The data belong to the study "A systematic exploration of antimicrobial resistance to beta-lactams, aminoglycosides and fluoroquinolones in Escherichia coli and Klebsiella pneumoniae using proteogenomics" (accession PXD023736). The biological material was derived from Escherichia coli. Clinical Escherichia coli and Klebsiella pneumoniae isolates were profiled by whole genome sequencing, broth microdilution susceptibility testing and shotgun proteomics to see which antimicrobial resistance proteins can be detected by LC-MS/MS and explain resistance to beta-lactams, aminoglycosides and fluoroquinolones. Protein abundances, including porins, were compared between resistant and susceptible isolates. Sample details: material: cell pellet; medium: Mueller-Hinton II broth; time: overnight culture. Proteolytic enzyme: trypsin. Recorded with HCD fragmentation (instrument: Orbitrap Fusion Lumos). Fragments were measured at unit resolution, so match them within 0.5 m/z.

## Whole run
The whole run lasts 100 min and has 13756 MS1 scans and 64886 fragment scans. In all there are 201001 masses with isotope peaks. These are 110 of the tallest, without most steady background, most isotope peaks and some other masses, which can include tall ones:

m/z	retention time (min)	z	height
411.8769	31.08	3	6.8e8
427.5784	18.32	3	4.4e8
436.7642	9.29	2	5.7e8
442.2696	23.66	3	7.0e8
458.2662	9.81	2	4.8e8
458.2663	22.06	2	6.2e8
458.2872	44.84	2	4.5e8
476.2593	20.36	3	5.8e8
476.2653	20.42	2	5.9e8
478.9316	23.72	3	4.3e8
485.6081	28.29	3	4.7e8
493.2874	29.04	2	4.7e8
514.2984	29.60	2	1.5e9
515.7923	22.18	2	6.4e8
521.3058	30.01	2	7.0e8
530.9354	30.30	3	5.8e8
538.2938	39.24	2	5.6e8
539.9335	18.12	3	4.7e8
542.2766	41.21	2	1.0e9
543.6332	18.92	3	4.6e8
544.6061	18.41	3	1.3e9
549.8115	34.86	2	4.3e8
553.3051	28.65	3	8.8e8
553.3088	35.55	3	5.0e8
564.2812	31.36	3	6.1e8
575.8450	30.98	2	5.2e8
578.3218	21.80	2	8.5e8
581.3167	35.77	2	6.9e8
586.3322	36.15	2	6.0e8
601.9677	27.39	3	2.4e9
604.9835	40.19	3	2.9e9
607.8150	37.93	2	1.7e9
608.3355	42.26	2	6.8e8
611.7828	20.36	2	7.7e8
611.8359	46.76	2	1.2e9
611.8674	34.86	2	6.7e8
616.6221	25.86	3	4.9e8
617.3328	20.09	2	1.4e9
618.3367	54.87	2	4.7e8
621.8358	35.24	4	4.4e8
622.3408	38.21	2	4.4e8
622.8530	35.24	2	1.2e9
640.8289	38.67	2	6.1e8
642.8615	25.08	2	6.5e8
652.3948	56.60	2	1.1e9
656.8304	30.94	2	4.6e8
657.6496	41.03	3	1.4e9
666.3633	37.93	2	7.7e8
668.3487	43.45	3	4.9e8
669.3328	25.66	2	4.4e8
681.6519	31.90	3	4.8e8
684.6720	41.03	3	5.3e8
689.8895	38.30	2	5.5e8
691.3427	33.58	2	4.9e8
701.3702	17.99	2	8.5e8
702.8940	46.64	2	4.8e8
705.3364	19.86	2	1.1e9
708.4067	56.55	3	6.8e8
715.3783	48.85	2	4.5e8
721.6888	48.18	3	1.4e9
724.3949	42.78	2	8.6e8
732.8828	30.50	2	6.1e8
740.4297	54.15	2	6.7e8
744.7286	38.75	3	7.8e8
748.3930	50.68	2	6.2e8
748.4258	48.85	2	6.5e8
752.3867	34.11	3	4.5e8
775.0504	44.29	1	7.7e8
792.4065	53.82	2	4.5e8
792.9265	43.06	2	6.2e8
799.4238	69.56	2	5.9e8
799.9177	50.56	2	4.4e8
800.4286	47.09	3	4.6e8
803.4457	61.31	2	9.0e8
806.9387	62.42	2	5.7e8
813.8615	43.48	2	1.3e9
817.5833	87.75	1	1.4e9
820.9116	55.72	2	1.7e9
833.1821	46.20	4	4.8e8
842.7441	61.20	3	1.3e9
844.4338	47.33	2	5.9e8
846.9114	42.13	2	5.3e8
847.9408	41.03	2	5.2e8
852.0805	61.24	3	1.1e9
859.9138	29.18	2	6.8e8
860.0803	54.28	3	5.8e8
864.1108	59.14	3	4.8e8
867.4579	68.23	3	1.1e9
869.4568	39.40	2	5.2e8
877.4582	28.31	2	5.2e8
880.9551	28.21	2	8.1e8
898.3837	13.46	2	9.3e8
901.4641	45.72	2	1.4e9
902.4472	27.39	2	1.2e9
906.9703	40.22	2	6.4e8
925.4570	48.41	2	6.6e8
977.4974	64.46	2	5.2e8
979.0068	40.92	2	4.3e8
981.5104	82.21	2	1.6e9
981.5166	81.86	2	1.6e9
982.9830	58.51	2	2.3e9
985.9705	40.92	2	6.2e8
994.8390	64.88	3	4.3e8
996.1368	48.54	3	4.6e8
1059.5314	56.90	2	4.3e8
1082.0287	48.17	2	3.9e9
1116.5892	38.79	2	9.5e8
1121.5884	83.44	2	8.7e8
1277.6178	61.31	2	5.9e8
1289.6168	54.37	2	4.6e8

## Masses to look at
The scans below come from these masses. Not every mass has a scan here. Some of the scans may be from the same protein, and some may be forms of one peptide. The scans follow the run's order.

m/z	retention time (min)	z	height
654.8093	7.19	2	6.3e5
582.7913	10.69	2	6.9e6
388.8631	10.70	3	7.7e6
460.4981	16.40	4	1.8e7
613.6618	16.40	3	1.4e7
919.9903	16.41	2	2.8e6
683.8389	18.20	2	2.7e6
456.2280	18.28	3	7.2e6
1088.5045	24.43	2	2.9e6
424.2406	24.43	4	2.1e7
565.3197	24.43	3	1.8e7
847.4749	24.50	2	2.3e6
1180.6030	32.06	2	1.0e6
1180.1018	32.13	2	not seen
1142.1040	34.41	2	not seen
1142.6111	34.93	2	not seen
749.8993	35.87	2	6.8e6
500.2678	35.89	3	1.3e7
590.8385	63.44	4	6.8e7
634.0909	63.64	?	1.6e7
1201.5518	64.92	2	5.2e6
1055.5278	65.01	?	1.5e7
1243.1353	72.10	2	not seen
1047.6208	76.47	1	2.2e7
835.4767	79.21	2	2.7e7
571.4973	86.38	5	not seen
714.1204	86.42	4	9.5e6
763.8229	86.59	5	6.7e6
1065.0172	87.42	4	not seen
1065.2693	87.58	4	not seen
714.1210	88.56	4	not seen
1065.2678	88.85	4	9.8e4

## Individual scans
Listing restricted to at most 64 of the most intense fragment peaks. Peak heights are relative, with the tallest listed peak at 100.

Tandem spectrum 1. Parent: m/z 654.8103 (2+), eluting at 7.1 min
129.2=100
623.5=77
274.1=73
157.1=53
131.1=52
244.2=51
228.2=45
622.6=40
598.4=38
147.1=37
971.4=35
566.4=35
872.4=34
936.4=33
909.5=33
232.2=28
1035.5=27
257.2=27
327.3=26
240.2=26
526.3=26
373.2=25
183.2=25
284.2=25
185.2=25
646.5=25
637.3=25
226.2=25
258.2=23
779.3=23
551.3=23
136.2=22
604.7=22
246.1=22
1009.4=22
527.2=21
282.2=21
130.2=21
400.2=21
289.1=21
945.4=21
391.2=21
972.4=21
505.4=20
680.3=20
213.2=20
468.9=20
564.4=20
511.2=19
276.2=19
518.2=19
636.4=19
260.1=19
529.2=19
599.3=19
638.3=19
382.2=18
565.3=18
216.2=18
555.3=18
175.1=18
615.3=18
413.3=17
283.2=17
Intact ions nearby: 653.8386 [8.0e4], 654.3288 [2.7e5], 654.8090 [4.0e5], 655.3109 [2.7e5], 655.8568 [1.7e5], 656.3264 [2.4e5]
Suggested sequence: LC[Carbamidomethyl]VEQC[Carbamidomethyl]KM[Oxidation]PK - secure
Protein: RNA polymerase sigma factor RpoD (rpoD, P00579)
Assigned peaks:
| m/z | ion |
|---|---|
| 129.2 | y1-H2O |
| 147.1 | y1 |
| 226.2 | y2-H2O |
| 244.2 | y2 |
| 246.1 | a2 |
| 274.1 | b2 |
| 373.2 | b3 |
| 391.2 | y3 |
| 468.9 | y7 2+ |
| 518.2 | y8 2+ |
| 598.4 | y9 2+ |
| 936.4 | y7 |
| 1035.5 | y8 |

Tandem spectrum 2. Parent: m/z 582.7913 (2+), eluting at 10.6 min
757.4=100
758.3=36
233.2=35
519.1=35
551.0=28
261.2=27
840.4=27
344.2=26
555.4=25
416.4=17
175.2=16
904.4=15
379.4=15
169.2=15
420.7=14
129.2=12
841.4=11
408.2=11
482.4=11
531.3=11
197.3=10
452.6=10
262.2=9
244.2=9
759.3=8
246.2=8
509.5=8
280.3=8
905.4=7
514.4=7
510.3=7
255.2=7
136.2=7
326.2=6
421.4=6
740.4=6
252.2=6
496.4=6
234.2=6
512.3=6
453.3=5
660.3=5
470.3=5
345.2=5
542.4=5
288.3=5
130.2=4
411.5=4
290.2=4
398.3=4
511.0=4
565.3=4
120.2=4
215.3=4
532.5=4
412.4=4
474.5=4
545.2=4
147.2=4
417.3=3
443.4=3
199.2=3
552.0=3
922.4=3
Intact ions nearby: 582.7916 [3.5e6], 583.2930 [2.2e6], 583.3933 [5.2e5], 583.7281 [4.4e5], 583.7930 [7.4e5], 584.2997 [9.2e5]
Suggested sequence: M[Oxidation]LM[Oxidation]PEDKIR - secure
Protein: RNA polymerase sigma factor RpoD (rpoD, P00579)
Assigned peaks:
| m/z | ion |
|---|---|
| 175.2 | y1 |
| 233.2 | a2 |
| 261.2 | b2 |
| 288.3 | y2 |
| 379.4 | y6 2+ |
| 398.3 | y3-H2O |
| 408.2 | b3 |
| 416.4 | y3 |
| 417.3 | y3 isotope |
| 531.3 | y4 |
| 532.5 | y4 isotope |
| 660.3 | y5 |
| 740.4 | y6-NH3 |
| 757.4 | y6 |
| 758.3 | y6 isotope |
| 904.4 | y7 |
| 905.4 | y7 isotope |

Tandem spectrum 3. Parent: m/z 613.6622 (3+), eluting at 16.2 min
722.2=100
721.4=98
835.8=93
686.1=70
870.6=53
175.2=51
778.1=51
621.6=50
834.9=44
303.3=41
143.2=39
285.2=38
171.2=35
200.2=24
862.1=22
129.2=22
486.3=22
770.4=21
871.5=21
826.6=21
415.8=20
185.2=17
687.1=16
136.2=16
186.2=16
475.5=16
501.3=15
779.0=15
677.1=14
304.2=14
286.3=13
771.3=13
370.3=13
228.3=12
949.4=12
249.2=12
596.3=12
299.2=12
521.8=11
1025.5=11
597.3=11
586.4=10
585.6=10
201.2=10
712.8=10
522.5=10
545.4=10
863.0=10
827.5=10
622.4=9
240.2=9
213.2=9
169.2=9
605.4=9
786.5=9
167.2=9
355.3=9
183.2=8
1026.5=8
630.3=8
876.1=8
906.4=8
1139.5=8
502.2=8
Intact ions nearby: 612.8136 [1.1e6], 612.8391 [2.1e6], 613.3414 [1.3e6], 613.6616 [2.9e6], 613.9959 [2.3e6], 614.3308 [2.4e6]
Suggested sequence: VANLAEAQPDREIEKR - secure
Protein: Glycine--tRNA ligase beta subunit (glyS, P67031)
Assigned peaks:
| m/z | ion |
|---|---|
| 143.2 | a2 |
| 171.2 | b2 |
| 175.2 | y1 |
| 285.2 | b3 |
| 303.3 | y2 |
| 415.8 | y6 2+ |
| 521.8 | y8 2+ |
| 545.4 | y4 |
| 621.6 | y10 2+ |
| 686.1 | y11 2+ |
| 721.4 | y12 2+ |
| 778.1 | y13 2+ |
| 834.9 | y14 2+ |
| 870.6 | y15 2+ |

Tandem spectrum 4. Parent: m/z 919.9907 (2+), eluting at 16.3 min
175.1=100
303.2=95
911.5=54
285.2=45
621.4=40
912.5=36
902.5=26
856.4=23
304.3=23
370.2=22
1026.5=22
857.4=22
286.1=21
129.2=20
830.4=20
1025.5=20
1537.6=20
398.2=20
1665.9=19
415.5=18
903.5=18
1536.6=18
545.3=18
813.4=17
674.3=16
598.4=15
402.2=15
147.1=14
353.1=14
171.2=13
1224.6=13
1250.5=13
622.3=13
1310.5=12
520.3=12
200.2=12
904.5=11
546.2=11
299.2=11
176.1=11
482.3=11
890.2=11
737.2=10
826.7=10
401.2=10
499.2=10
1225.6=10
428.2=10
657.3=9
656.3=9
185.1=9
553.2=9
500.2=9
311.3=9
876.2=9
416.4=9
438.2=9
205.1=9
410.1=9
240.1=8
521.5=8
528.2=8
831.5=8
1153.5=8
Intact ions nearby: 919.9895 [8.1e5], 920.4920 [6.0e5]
Same neutral mass as scan 3, in a different charge state and at about the same time. Shared peaks include that scan's b2, b3, y1, y2, y4 and y10 2+.
Suggested sequence: VANLAEAQPDREIEKR - secure
Protein: Glycine--tRNA ligase beta subunit (glyS, P67031)
Assigned peaks:
| m/z | ion |
|---|---|
| 171.2 | b2 |
| 175.1 | y1 |
| 285.2 | b3 |
| 303.2 | y2 |
| 370.2 | a4 |
| 398.2 | b4 |
| 528.2 | y4-NH3 |
| 545.3 | y4 |
| 598.4 | b6 |
| 621.4 | y10 2+ |
| 656.3 | y5-H2O |
| 657.3 | y5-NH3 |
| 674.3 | y5 |
| 813.4 | y6-NH3 |
| 830.4 | y6 |
| 831.5 | y6 isotope |
| 1025.5 | y8-NH3 |
| 1224.6 | y10-NH3 |
| 1225.6 | y10-NH3 isotope |
| 1536.6 | b14 |
| 1537.6 | b14 isotope |

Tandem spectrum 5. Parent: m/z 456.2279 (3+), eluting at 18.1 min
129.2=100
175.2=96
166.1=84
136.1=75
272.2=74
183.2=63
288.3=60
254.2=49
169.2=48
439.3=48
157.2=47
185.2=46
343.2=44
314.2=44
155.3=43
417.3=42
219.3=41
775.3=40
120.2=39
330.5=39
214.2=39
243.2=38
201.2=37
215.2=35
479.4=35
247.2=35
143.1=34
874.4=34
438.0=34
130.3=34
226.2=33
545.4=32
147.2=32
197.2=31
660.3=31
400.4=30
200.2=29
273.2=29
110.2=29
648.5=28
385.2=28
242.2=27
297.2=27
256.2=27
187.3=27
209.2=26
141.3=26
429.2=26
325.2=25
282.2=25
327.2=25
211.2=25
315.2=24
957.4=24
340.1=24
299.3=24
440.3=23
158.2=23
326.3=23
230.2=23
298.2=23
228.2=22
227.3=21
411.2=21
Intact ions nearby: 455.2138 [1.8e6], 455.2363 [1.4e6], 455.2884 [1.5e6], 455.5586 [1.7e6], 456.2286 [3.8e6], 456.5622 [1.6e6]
Suggested sequence: VM[Oxidation]VM[Oxidation]VDDKELR - secure
Protein: Glycine--tRNA ligase beta subunit (glyS, P67031)
Assigned peaks:
| m/z | ion |
|---|---|
| 157.2 | y1-H2O |
| 175.2 | y1 |
| 209.2 | y3 2+ |
| 219.3 | a2 |
| 247.2 | b2 |
| 288.3 | y2 |
| 417.3 | y3 |
| 438.0 | y7 2+ |
| 545.4 | y4 |
| 660.3 | y5 |
| 775.3 | y6 |
| 874.4 | y7 |

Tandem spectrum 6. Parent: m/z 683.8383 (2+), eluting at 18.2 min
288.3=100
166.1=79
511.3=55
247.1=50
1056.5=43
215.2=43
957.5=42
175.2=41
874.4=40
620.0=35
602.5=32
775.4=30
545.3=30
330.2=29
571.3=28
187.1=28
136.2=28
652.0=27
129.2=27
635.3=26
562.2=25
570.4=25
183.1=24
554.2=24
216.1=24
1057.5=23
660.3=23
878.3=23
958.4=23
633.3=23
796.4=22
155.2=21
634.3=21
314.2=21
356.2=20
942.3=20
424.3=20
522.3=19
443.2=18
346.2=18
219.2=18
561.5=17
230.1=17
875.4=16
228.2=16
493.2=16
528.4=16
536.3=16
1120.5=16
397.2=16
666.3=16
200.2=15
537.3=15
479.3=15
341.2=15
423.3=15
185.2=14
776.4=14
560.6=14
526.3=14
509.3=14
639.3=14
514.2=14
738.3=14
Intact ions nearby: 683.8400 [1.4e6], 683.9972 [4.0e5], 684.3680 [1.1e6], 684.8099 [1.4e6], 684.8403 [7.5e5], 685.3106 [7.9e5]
Same neutral mass as scan 5, at another charge and at about the same time. Shared peaks include that scan's b2, y1, y2, y4, y5, y6 and y7.
Suggested sequence: VM[Oxidation]VM[Oxidation]VDDKELR - secure
Protein: Glycine--tRNA ligase beta subunit (glyS, P67031)
Assigned peaks:
| m/z | ion |
|---|---|
| 175.2 | y1 |
| 219.2 | a2 |
| 247.1 | b2 |
| 288.3 | y2 |
| 346.2 | b3 |
| 493.2 | b4 |
| 511.3 | y8 2+ |
| 545.3 | y4 |
| 660.3 | y5 |
| 775.4 | y6 |
| 776.4 | y6 isotope |
| 874.4 | y7 |
| 875.4 | y7 isotope |
| 1120.5 | y9 |

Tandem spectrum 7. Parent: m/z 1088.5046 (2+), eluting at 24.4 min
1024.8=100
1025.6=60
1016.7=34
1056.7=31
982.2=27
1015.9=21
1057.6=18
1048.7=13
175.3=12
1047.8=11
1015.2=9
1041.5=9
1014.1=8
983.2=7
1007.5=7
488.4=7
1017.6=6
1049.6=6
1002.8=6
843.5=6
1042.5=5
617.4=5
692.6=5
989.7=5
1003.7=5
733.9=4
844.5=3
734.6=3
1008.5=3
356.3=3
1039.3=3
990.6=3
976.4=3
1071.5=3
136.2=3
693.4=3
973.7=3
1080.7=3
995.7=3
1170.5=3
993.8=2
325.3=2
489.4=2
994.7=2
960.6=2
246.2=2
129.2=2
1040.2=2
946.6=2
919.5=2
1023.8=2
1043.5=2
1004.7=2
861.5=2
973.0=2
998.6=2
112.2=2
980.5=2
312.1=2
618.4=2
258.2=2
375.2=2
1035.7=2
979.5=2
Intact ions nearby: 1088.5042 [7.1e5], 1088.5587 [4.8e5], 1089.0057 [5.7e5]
Suggested sequence: QM[Oxidation]LQEM[Oxidation]GREPTPEELAER - secure
Protein: RNA polymerase sigma factor RpoD (rpoD, P00579)
Assigned peaks:
| m/z | ion |
|---|---|
| 175.3 | y1 |
| 258.2 | b2-H2O |
| 375.2 | y3 |
| 488.4 | y4 |
| 617.4 | y5 |
| 843.5 | y7 |
| 844.5 | y7 isotope |
| 1015.9 | y17-H2O 2+ or y17-NH3 2+ |
| 1024.8 | y17 2+ |
| 1041.5 | y9 |
| 1042.5 | y9 isotope |

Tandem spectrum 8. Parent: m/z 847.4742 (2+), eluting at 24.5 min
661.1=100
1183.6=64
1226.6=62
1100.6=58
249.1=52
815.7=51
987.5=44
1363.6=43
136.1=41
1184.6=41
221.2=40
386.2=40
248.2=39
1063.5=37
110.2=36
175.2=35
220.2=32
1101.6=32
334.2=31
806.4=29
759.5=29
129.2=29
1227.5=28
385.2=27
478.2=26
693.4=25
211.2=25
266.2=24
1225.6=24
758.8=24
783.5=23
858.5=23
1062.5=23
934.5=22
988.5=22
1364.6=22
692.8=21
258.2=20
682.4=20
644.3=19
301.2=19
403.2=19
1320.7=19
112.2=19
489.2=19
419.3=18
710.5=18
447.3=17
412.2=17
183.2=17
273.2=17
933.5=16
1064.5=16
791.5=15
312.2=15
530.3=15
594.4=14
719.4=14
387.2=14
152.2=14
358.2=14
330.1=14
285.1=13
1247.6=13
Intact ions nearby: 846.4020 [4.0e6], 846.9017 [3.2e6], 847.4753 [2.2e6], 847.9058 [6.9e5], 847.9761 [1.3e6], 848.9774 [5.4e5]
Suggested sequence: IPVHM[Oxidation]IETINKLNR - secure
Protein: RNA polymerase sigma factor RpoD (rpoD, P00579)
Assigned peaks:
| m/z | ion |
|---|---|
| 110.2 | H immonium |
| 175.2 | y1 |
| 183.2 | a2 |
| 211.2 | b2 |
| 385.2 | y3-NH3 |
| 419.3 | a4 |
| 447.3 | b4 |
| 530.3 | y4 |
| 594.4 | b5 |
| 644.3 | y5 |
| 858.5 | y7 |
| 987.5 | y8 |
| 988.5 | y8 isotope |
| 1100.6 | y9 |
| 1101.6 | y9 isotope |
| 1247.6 | y10 |

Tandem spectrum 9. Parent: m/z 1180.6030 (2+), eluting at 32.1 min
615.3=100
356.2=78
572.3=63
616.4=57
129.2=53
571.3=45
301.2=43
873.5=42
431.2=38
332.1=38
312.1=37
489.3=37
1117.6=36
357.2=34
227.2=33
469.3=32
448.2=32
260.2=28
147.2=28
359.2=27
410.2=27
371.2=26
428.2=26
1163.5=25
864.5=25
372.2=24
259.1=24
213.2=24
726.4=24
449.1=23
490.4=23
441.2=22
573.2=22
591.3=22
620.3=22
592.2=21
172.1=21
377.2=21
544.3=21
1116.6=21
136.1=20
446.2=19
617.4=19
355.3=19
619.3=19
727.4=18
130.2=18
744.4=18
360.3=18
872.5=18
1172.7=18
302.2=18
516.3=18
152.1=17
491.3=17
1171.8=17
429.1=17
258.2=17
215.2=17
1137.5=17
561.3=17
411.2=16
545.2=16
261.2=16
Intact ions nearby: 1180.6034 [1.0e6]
Suggested sequence: SDEVLSDRVN[Deamidated]ASTLKEPEEIK - favoured; alternatively SDEVLSDRVNASTLKEPEEIK picked at isotope +1 - outside chance
The 1 Da shift has two readings: isotope or deamidation.
Protein: Glycine--tRNA ligase beta subunit (glyS, P67031)
Assigned peaks (best match):
| m/z | ion |
|---|---|
| 129.2 | y1-H2O |
| 147.2 | y1 |
| 260.2 | y2 |
| 332.1 | b3 |
| 371.2 | y3-H2O |
| 431.2 | b4 |
| 516.3 | a5 |
| 544.3 | b5 |
| 615.3 | y5 |
| 726.4 | y6-H2O |
| 744.4 | y6 |
| 872.5 | y7 |
| 873.5 | b16 2+ |
| 1116.6 | b10 |
| 1171.8 | precursor-H2O 2+ |

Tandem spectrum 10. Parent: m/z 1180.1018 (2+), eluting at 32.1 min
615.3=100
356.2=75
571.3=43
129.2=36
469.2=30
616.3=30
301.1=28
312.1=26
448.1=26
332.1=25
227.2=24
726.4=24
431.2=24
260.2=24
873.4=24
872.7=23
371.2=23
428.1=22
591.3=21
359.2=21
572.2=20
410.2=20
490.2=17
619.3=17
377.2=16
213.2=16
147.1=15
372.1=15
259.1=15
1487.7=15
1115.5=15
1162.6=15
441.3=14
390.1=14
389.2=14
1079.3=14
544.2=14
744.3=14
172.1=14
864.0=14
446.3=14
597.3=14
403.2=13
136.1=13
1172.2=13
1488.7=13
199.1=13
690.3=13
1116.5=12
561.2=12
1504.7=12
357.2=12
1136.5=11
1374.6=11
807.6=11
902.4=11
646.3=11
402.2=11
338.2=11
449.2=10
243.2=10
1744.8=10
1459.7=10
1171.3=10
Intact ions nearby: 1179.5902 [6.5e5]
Suggested sequence: SDEVLSDRVNASTLKEPEEIK - secure
Protein: Glycine--tRNA ligase beta subunit (glyS, P67031)
Assigned peaks:
| m/z | ion |
|---|---|
| 129.2 | y1-H2O |
| 147.1 | y1 |
| 243.2 | y2-NH3 |
| 260.2 | y2 |
| 332.1 | b3 |
| 371.2 | y3-H2O |
| 389.2 | y3 |
| 403.2 | a4 |
| 431.2 | b4 |
| 544.2 | b5 |
| 597.3 | y5-H2O |
| 615.3 | y5 |
| 616.3 | y5 isotope |
| 726.4 | y6-H2O |
| 744.3 | y6 |
| 807.6 | y14 2+ |
| 902.4 | b8 |
| 1079.3 | y19 2+ |
| 1115.5 | b10 |
| 1116.5 | b10 isotope |
| 1136.5 | y20 2+ |
| 1171.3 | precursor-H2O 2+ |
| 1374.6 | b13 |
| 1459.7 | a14 |
| 1487.7 | b14 |
| 1488.7 | b14 isotope |
| 1744.8 | b16 |

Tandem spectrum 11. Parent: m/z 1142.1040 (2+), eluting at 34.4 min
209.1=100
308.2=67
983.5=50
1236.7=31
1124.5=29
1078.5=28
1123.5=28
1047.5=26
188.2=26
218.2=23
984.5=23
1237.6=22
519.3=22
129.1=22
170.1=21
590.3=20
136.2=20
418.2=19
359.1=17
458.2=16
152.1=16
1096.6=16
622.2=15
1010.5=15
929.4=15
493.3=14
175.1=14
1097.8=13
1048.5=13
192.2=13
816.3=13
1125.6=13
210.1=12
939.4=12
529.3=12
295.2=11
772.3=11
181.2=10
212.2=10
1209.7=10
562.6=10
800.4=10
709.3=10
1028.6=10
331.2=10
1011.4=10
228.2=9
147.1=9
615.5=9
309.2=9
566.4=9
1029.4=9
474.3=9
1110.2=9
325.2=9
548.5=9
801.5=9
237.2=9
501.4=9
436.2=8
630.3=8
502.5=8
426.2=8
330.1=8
Suggested sequence: AHVKGESTEALLPNM[Oxidation]VATSLAK - secure
Protein: Glycine--tRNA ligase beta subunit (glyS, P67031)
Assigned peaks:
| m/z | ion |
|---|---|
| 129.1 | y1-H2O |
| 147.1 | y1 |
| 181.2 | a2 |
| 209.1 | b2 |
| 218.2 | y2 |
| 308.2 | b3 |
| 331.2 | y3 |
| 418.2 | y4 or b4-H2O |
| 436.2 | b4 |
| 493.3 | b5 |
| 519.3 | y5 |
| 590.3 | y6 |
| 622.2 | b6 |
| 709.3 | b7 |
| 939.4 | b9 |
| 1010.5 | b10 |
| 1011.4 | b10 isotope |
| 1047.5 | y10 |
| 1048.5 | y10 isotope |
| 1123.5 | b11 |
| 1236.7 | b12 |
| 1237.6 | b12 isotope |

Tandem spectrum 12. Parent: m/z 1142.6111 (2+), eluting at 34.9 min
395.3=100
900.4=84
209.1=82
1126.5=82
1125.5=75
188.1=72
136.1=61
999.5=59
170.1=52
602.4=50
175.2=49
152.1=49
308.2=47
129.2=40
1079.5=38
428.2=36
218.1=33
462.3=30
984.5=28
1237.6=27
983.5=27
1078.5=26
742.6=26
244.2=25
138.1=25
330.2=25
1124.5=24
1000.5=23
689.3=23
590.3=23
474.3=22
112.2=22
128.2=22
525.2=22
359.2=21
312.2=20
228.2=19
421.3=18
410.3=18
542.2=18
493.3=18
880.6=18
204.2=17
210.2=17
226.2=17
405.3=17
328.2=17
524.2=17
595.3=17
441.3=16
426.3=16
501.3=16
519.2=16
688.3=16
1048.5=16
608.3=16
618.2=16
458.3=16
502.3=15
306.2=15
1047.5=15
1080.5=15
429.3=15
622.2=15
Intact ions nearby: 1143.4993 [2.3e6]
Suggested sequence: AHVKGESTEALLPNM[Oxidation]VATSLAK picked at isotope +1 - probable
Protein: Glycine--tRNA ligase beta subunit (glyS, P67031)
Assigned peaks:
| m/z | ion |
|---|---|
| 129.2 | y1-H2O |
| 209.1 | b2 |
| 218.1 | y2 |
| 308.2 | b3 |
| 493.3 | b5 |
| 501.3 | y5-H2O |
| 519.2 | y5 |
| 590.3 | y6 |
| 622.2 | b6 |
| 689.3 | y7 |
| 1047.5 | y10 |

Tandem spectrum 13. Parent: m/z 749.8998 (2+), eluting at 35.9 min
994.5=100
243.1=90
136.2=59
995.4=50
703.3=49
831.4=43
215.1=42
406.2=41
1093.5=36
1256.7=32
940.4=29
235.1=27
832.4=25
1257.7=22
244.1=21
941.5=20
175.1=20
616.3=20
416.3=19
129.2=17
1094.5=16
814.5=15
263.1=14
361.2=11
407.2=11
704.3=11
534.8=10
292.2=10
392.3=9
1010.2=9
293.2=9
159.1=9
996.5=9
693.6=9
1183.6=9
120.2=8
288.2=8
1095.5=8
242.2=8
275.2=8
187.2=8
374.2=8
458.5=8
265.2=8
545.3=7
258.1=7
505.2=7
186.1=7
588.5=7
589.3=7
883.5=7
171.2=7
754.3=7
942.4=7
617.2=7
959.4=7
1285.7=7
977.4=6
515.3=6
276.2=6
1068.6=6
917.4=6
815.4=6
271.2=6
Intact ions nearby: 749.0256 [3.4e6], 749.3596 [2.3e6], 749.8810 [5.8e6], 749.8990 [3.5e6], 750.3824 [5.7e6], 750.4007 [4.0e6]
Suggested sequence: LTTDKGEW[Trp->Kynurenin]LLYR - probable
Protein: Glycine--tRNA ligase beta subunit (glyS, P67031)
Assigned peaks:
| m/z | ion |
|---|---|
| 136.2 | Y immonium |
| 175.1 | y1 |
| 187.2 | a2 |
| 215.1 | b2 |
| 288.2 | a3 |
| 534.8 | y8 2+ |
| 616.3 | b6 |
| 617.2 | b6 isotope |
| 693.6 | y11 2+ |
| 754.3 | y5 |
| 883.5 | y6 |
| 917.4 | b8-H2O |
| 940.4 | y7 |
| 941.5 | y7 isotope |
| 1068.6 | y8 |
| 1183.6 | y9 |

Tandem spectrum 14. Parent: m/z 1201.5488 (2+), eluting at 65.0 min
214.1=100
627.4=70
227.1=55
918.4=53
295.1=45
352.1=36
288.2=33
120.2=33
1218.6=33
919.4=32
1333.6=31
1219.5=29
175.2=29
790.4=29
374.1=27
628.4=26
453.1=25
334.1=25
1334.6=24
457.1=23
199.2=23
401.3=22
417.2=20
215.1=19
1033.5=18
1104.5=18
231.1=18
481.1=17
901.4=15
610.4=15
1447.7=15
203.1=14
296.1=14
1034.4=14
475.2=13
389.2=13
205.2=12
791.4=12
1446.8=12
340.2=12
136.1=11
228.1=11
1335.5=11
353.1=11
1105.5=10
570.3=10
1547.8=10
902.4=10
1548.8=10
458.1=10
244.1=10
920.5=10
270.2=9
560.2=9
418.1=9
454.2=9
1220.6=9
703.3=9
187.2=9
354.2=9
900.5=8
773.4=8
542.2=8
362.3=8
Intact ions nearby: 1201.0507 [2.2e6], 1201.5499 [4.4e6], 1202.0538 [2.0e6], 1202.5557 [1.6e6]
Suggested sequence: FM[Oxidation]GEPEFTIDN[Deamidated]ADQYPEILR - uncertain; alternatively FM[Oxidation]GEPEFTIDNADQYPEILR picked at isotope +1 - outside chance; alternatively FM[Oxidation]GEPEFTIDNADQ[Deamidated]YPEILR - outside chance
Protein: Glycine--tRNA ligase beta subunit (glyS, P67031)
Assigned peaks (best match):
| m/z | ion |
|---|---|
| 136.1 | Y immonium |
| 175.2 | y1 |
| 270.2 | y2-H2O |
| 288.2 | y2 |
| 295.1 | b2 |
| 334.1 | b3-H2O |
| 352.1 | b3 |
| 353.1 | b3 isotope |
| 401.3 | y3 |
| 453.1 | a4 |
| 481.1 | b4 |
| 560.2 | b5-H2O |
| 610.4 | y10 2+ or y5-NH3 |
| 627.4 | y5 |
| 628.4 | y5 isotope |
| 773.4 | y6-NH3 |
| 790.4 | y6 |
| 791.4 | y6 isotope |
| 900.5 | y7-H2O |
| 901.4 | y7-NH3 |
| 902.4 | y7-NH3 isotope |
| 918.4 | y7 |
| 919.4 | y7 isotope |
| 1033.5 | y8 |
| 1034.4 | y8 isotope |
| 1104.5 | y9 |
| 1105.5 | y9 isotope |
| 1219.5 | y10 |
| 1220.6 | y10 isotope |
| 1334.6 | y11 |
| 1335.5 | y11 isotope |
| 1447.7 | y12 |

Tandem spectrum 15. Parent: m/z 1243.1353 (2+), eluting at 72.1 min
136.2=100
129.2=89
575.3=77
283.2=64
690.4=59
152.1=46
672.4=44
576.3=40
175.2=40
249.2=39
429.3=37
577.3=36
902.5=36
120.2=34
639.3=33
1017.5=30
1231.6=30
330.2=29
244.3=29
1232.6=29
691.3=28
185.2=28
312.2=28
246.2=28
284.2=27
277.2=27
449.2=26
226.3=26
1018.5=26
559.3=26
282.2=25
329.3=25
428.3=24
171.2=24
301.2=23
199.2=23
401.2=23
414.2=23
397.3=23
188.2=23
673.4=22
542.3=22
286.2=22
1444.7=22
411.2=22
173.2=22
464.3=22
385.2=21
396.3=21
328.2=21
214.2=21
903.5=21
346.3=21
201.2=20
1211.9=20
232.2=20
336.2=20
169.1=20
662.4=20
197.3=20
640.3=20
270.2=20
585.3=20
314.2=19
Suggested sequence: LYGDKLTNANVVDDVIDFM[Oxidation]LGR picked at isotope +1 - favoured
Protein: Glycine--tRNA ligase beta subunit (glyS, P67031), if the peptide is right
Assigned peaks:
| m/z | ion |
|---|---|
| 120.2 | F immonium |
| 136.2 | Y immonium |
| 175.2 | y1 |
| 214.2 | y2-H2O |
| 232.2 | y2 |
| 249.2 | a2 |
| 277.2 | b2 |
| 328.2 | y3-NH3 |
| 449.2 | b4 |
| 559.3 | b5-H2O |
| 639.3 | y5 |
| 662.4 | a6 |
| 672.4 | b6-H2O |
| 690.4 | b6 |
| 691.3 | b6 isotope |

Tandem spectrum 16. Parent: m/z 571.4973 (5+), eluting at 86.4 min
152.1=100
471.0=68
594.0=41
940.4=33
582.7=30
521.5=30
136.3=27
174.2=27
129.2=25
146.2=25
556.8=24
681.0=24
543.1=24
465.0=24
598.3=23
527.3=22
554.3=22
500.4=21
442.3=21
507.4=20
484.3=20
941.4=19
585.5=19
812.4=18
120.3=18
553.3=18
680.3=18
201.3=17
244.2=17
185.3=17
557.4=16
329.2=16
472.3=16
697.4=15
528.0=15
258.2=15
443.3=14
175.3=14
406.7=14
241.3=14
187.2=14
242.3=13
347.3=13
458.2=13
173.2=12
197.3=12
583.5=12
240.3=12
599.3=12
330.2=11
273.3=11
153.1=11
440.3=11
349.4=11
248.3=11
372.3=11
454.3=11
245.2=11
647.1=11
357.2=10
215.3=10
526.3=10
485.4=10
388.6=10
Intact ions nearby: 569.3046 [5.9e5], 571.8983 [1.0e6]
Suggested sequence: DKTDRIQALAGW[Trp->Kynurenin]IAEQIGADVNHATR - probable
Protein: Glycine--tRNA ligase beta subunit (glyS, P67031)
Assigned peaks:
| m/z | ion |
|---|---|
| 173.2 | b3 2+ |
| 244.2 | b2 |
| 258.2 | y2-H2O |
| 329.2 | y3-H2O |
| 347.3 | y3 |
| 349.4 | y6 2+ |
| 465.0 | b8 2+ |
| 471.0 | y9 2+ |
| 484.3 | y4 |
| 521.5 | b9 2+ |
| 585.5 | b11 2+ |
| 598.3 | y5 |
| 680.3 | b12 2+ or y6-NH3 |
| 697.4 | y6 |
| 812.4 | y7 |
| 940.4 | y9 |
| 941.4 | y9 isotope |

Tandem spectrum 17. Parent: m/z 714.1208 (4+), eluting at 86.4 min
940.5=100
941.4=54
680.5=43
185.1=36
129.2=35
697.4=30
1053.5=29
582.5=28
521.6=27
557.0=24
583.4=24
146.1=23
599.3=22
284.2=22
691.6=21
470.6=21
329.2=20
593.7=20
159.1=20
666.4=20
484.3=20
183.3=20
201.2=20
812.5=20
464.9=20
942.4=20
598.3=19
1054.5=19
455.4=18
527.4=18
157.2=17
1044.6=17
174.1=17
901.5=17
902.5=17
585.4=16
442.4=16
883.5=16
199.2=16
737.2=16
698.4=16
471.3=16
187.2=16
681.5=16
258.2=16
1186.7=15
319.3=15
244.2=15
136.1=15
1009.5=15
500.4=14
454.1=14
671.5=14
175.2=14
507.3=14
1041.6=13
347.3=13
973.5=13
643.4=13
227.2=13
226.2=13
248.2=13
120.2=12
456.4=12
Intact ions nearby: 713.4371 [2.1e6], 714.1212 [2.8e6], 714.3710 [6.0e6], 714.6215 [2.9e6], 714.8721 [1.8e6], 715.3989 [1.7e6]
The same neutral mass as scan 16, at another charge and at about the same time. Shared peaks include scan 16's b8 2+, b11 2+, y3, y4, y5, y6, y7 and y9.
Suggested sequence: DKTDRIQALAGW[Trp->Kynurenin]IAEQIGADVNHATR - probable
Protein: Glycine--tRNA ligase beta subunit (glyS, P67031)
Assigned peaks:
| m/z | ion |
|---|---|
| 157.2 | y1-H2O |
| 174.1 | y3 2+ |
| 226.2 | b2-H2O |
| 244.2 | b2 |
| 258.2 | y2-H2O |
| 329.2 | y3-H2O |
| 347.3 | y3 |
| 442.4 | y8 2+ |
| 464.9 | b8 2+ |
| 484.3 | y4 |
| 527.4 | y10 2+ |
| 557.0 | b10 2+ |
| 585.4 | b11 2+ |
| 598.3 | y5 |
| 680.5 | b12 2+ |
| 691.6 | y13 2+ |
| 697.4 | y6 |
| 698.4 | y6 isotope |
| 737.2 | b13 2+ |
| 812.5 | y7 |
| 883.5 | y8 |
| 940.5 | y9 |
| 941.4 | y9 isotope |
| 1041.6 | b9 |
| 1053.5 | y10 |
| 1054.5 | y10 isotope |

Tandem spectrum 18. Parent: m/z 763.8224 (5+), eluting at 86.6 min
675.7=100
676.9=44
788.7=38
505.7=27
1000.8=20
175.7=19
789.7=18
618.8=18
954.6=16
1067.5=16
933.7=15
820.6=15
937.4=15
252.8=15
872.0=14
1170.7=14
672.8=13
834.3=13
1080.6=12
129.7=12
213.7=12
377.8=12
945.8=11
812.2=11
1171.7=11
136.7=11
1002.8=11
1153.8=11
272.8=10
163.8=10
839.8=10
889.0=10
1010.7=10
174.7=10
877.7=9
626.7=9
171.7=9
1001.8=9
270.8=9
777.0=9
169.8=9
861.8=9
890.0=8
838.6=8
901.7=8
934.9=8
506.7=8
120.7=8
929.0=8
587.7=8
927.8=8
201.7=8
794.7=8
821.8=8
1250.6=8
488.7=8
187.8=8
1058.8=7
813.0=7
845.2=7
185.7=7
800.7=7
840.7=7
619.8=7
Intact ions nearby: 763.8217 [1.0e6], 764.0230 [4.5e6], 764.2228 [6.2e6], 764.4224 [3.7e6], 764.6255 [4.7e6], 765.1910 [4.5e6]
Suggested sequence: unidentified

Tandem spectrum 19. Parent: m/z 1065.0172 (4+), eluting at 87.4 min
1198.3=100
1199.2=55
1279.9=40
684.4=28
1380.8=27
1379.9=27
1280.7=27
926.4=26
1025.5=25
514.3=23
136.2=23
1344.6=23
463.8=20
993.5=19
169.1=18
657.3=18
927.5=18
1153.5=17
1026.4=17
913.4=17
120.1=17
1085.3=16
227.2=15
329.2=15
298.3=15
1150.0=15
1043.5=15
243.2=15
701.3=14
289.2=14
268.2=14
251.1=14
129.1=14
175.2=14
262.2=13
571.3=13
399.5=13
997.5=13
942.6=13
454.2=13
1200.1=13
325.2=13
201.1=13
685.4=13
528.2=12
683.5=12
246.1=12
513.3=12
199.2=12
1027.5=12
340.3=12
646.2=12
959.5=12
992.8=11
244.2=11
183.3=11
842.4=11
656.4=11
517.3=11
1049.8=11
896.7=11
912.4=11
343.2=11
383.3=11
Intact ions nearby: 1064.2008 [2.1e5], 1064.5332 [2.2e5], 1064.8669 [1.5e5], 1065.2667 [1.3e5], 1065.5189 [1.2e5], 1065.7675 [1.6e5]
Suggested sequence: RIEDGINQVQC[Carbamidomethyl]SVAEYPEAITYLLEQYDRVEAEEAR - secure
Protein: RNA polymerase sigma factor RpoD (rpoD, P00579)
Assigned peaks:
| m/z | ion |
|---|---|
| 129.1 | a1 |
| 175.2 | y1 |
| 246.1 | y2 |
| 463.8 | b8 2+ |
| 513.3 | b9 2+ |
| 514.3 | b4 |
| 571.3 | b5 |
| 656.4 | a6 |
| 657.3 | b11 2+ |
| 683.5 | y11 2+ |
| 684.4 | b6 |
| 685.4 | b6 isotope |
| 896.7 | y22 3+ |
| 926.4 | b8 |
| 927.5 | b8 isotope |
| 959.5 | y8 |
| 1025.5 | b9 |
| 1026.4 | b9 isotope |
| 1049.8 | y17 2+ |
| 1085.3 | y18 2+ |
| 1153.5 | b10 |
| 1198.3 | y20 2+ |
| 1279.9 | y21 2+ |
| 1379.9 | y23 2+ |

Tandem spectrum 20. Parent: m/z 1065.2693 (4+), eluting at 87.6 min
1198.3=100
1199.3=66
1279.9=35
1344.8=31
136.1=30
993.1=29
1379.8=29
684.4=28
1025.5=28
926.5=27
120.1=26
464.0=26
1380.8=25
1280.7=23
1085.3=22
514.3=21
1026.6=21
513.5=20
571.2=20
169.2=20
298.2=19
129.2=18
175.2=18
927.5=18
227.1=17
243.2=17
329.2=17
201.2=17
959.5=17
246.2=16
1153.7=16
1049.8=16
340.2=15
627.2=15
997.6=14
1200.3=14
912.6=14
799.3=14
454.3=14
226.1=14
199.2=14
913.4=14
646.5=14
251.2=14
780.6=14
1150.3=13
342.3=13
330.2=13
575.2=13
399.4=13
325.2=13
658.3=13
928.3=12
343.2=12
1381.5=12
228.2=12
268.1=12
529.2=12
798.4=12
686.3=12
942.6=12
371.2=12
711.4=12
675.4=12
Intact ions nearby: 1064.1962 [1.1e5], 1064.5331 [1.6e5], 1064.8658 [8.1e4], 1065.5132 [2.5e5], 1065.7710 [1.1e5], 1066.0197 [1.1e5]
Suggested sequence: RIEDGINQVQC[Carbamidomethyl]SVAEYPEAITYLLEQYDRVEAEEAR picked at isotope +1 - probable
Protein: RNA polymerase sigma factor RpoD (rpoD, P00579)
Assigned peaks:
| m/z | ion |
|---|---|
| 136.1 | Y immonium |
| 175.2 | y1 |
| 246.2 | y2 |
| 371.2 | a3 |
| 399.4 | b3 |
| 464.0 | b8 2+ |
| 513.5 | b9 2+ |
| 514.3 | b4 |
| 571.2 | b5 |
| 575.2 | y5 |
| 684.4 | b6 |
| 686.3 | y6-H2O |
| 798.4 | b7 |
| 799.3 | y20 3+ |
| 926.5 | b8 |
| 927.5 | b8 isotope |
| 942.6 | y15 2+ or y8-NH3 |
| 959.5 | y8 |
| 993.1 | y16 2+ |
| 997.6 | a9 |
| 1025.5 | b9 |
| 1026.6 | b9 isotope |
| 1049.8 | y17 2+ |
| 1085.3 | y18 2+ |
| 1153.7 | b10 |
| 1198.3 | y20 2+ |
| 1279.9 | y21 2+ |
| 1379.8 | y23 2+ |

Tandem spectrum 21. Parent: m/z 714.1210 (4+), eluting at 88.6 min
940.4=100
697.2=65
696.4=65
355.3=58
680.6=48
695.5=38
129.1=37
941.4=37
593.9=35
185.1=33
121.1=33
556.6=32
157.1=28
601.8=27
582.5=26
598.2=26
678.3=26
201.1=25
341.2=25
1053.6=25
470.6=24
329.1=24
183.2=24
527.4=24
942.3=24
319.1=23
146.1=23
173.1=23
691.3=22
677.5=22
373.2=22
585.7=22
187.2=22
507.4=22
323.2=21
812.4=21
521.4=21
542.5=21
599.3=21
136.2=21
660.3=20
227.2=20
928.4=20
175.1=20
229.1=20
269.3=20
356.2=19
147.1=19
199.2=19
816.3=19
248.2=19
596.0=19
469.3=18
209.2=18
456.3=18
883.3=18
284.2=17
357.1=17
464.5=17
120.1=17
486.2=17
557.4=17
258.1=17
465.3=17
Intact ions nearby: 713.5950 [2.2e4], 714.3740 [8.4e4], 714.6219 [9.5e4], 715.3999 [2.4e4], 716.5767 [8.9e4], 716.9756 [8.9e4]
The same precursor as scan 17, but 2 min later. The peaks in common include that scan's y5, y6, y7, y8, y9, y10, y10 2+ and y13 2+.
Suggested sequence: DKTDRIQALAGW[Trp->Kynurenin]IAEQIGADVNHATR - probable
Protein: Glycine--tRNA ligase beta subunit (glyS, P67031)
Assigned peaks:
| m/z | ion |
|---|---|
| 157.1 | y1-H2O |
| 173.1 | b3 2+ |
| 175.1 | y1 |
| 258.1 | y2-H2O |
| 329.1 | y3-H2O |
| 521.4 | b9 2+ |
| 527.4 | y10 2+ |
| 598.2 | y5 |
| 680.6 | b12 2+ |
| 691.3 | y13 2+ |
| 697.2 | y6 |
| 812.4 | y7 |
| 883.3 | y8 |
| 928.4 | b8 |
| 940.4 | y9 |
| 941.4 | y9 isotope |
| 1053.6 | y10 |

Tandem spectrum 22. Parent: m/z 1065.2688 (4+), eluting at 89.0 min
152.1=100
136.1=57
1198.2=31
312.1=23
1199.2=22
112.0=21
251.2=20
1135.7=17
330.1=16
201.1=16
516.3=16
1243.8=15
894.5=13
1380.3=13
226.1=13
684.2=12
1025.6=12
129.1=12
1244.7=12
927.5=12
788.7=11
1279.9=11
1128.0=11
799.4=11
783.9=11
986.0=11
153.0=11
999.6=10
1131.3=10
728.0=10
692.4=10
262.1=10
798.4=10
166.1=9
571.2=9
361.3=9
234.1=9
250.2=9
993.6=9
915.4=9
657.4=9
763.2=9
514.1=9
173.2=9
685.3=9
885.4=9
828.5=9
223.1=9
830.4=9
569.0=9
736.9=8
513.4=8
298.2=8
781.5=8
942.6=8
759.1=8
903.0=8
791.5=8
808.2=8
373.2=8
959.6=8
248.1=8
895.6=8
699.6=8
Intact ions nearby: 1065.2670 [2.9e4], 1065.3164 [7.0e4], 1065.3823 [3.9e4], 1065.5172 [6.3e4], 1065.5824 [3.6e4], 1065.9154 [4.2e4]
Suggested sequence: RIEDGINQVQC[Carbamidomethyl]SVAEYPEAITYLLEQYDRVEAEEAR picked at isotope +1 - favoured; alternatively RIEDGINQVQC[Carbamidomethyl]SVAEYPEAITYLLEQ[Deamidated]YDRVEAEEAR - outside chance
The 1 Da shift has two readings: isotope or deamidation.
Protein: RNA polymerase sigma factor RpoD (rpoD, P00579)
Assigned peaks (best match):
| m/z | ion |
|---|---|
| 129.1 | a1 |
| 136.1 | Y immonium |
| 513.4 | b9 2+ |
| 514.1 | b4 |
| 571.2 | b5 |
| 657.4 | b11 2+ |
| 684.2 | b6 |
| 781.5 | b7-NH3 |
| 798.4 | b7 |
| 799.4 | y20 3+ |
| 959.6 | y8 |
| 1025.6 | b9 |
| 1128.0 | b20-H2O 2+ |
| 1198.2 | y20 2+ |
| 1279.9 | y21 2+ |

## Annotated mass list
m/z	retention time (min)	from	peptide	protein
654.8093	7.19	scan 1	LC[Carbamidomethyl]VEQC[Carbamidomethyl]KM[Oxidation]PK	rpoD
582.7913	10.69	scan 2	M[Oxidation]LM[Oxidation]PEDKIR	rpoD
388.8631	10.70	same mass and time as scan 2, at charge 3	M[Oxidation]LM[Oxidation]PEDKIR	rpoD
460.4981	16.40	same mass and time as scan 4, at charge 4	VANLAEAQPDREIEKR	glyS
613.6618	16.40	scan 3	VANLAEAQPDREIEKR	glyS
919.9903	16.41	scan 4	VANLAEAQPDREIEKR	glyS
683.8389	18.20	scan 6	VM[Oxidation]VM[Oxidation]VDDKELR	glyS
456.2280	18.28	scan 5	VM[Oxidation]VM[Oxidation]VDDKELR	glyS
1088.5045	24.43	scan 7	QM[Oxidation]LQEM[Oxidation]GREPTPEELAER	rpoD
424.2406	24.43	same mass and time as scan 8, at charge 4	IPVHM[Oxidation]IETINKLNR	rpoD
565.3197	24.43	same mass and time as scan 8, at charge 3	IPVHM[Oxidation]IETINKLNR	rpoD
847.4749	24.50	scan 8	IPVHM[Oxidation]IETINKLNR	rpoD
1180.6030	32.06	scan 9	SDEVLSDRVN[Deamidated]ASTLKEPEEIK (uncertain)	glyS
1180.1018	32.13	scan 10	SDEVLSDRVNASTLKEPEEIK	glyS
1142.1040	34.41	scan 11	AHVKGESTEALLPNM[Oxidation]VATSLAK	glyS
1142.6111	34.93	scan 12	AHVKGESTEALLPNM[Oxidation]VATSLAK picked at isotope +1	glyS
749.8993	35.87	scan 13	LTTDKGEW[Trp->Kynurenin]LLYR	glyS
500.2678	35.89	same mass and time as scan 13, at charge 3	LTTDKGEW[Trp->Kynurenin]LLYR	glyS
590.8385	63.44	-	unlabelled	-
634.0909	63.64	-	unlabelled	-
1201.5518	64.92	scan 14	FM[Oxidation]GEPEFTIDN[Deamidated]ADQYPEILR (modification uncertain)	glyS
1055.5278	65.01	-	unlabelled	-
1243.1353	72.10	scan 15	LYGDKLTNANVVDDVIDFM[Oxidation]LGR picked at isotope +1 (uncertain)	glyS, if the peptide is right
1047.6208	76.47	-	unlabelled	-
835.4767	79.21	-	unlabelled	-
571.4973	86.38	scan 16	DKTDRIQALAGW[Trp->Kynurenin]IAEQIGADVNHATR	glyS
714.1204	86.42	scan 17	DKTDRIQALAGW[Trp->Kynurenin]IAEQIGADVNHATR	glyS
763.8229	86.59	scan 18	unlabelled	-
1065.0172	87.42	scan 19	RIEDGINQVQC[Carbamidomethyl]SVAEYPEAITYLLEQYDRVEAEEAR	rpoD
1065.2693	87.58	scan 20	RIEDGINQVQC[Carbamidomethyl]SVAEYPEAITYLLEQYDRVEAEEAR picked at isotope +1	rpoD
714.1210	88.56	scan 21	DKTDRIQALAGW[Trp->Kynurenin]IAEQIGADVNHATR	glyS
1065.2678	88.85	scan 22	RIEDGINQVQC[Carbamidomethyl]SVAEYPEAITYLLEQYDRVEAEEAR picked at isotope +1 (uncertain)	rpoD

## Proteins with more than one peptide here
- Scans 1, 2, 7, 8, 19, 20 and 22: 5 peptides of RNA polymerase sigma factor RpoD (rpoD, P00579). These scans cover residues 122-157, 290-299, 452-465 and 469-495 of its 613 residues.
- Scans 3, 4, 5, 6, 9, 10, 11, 12, 13, 14, 16, 17 and 21: 7 peptides of Glycine--tRNA ligase beta subunit (glyS, P67031). These scans cover residues 58-73, 108-141, 191-210, 363-388, 593-613 and 655-665 of its 689 residues. Scan 15 may belong here too.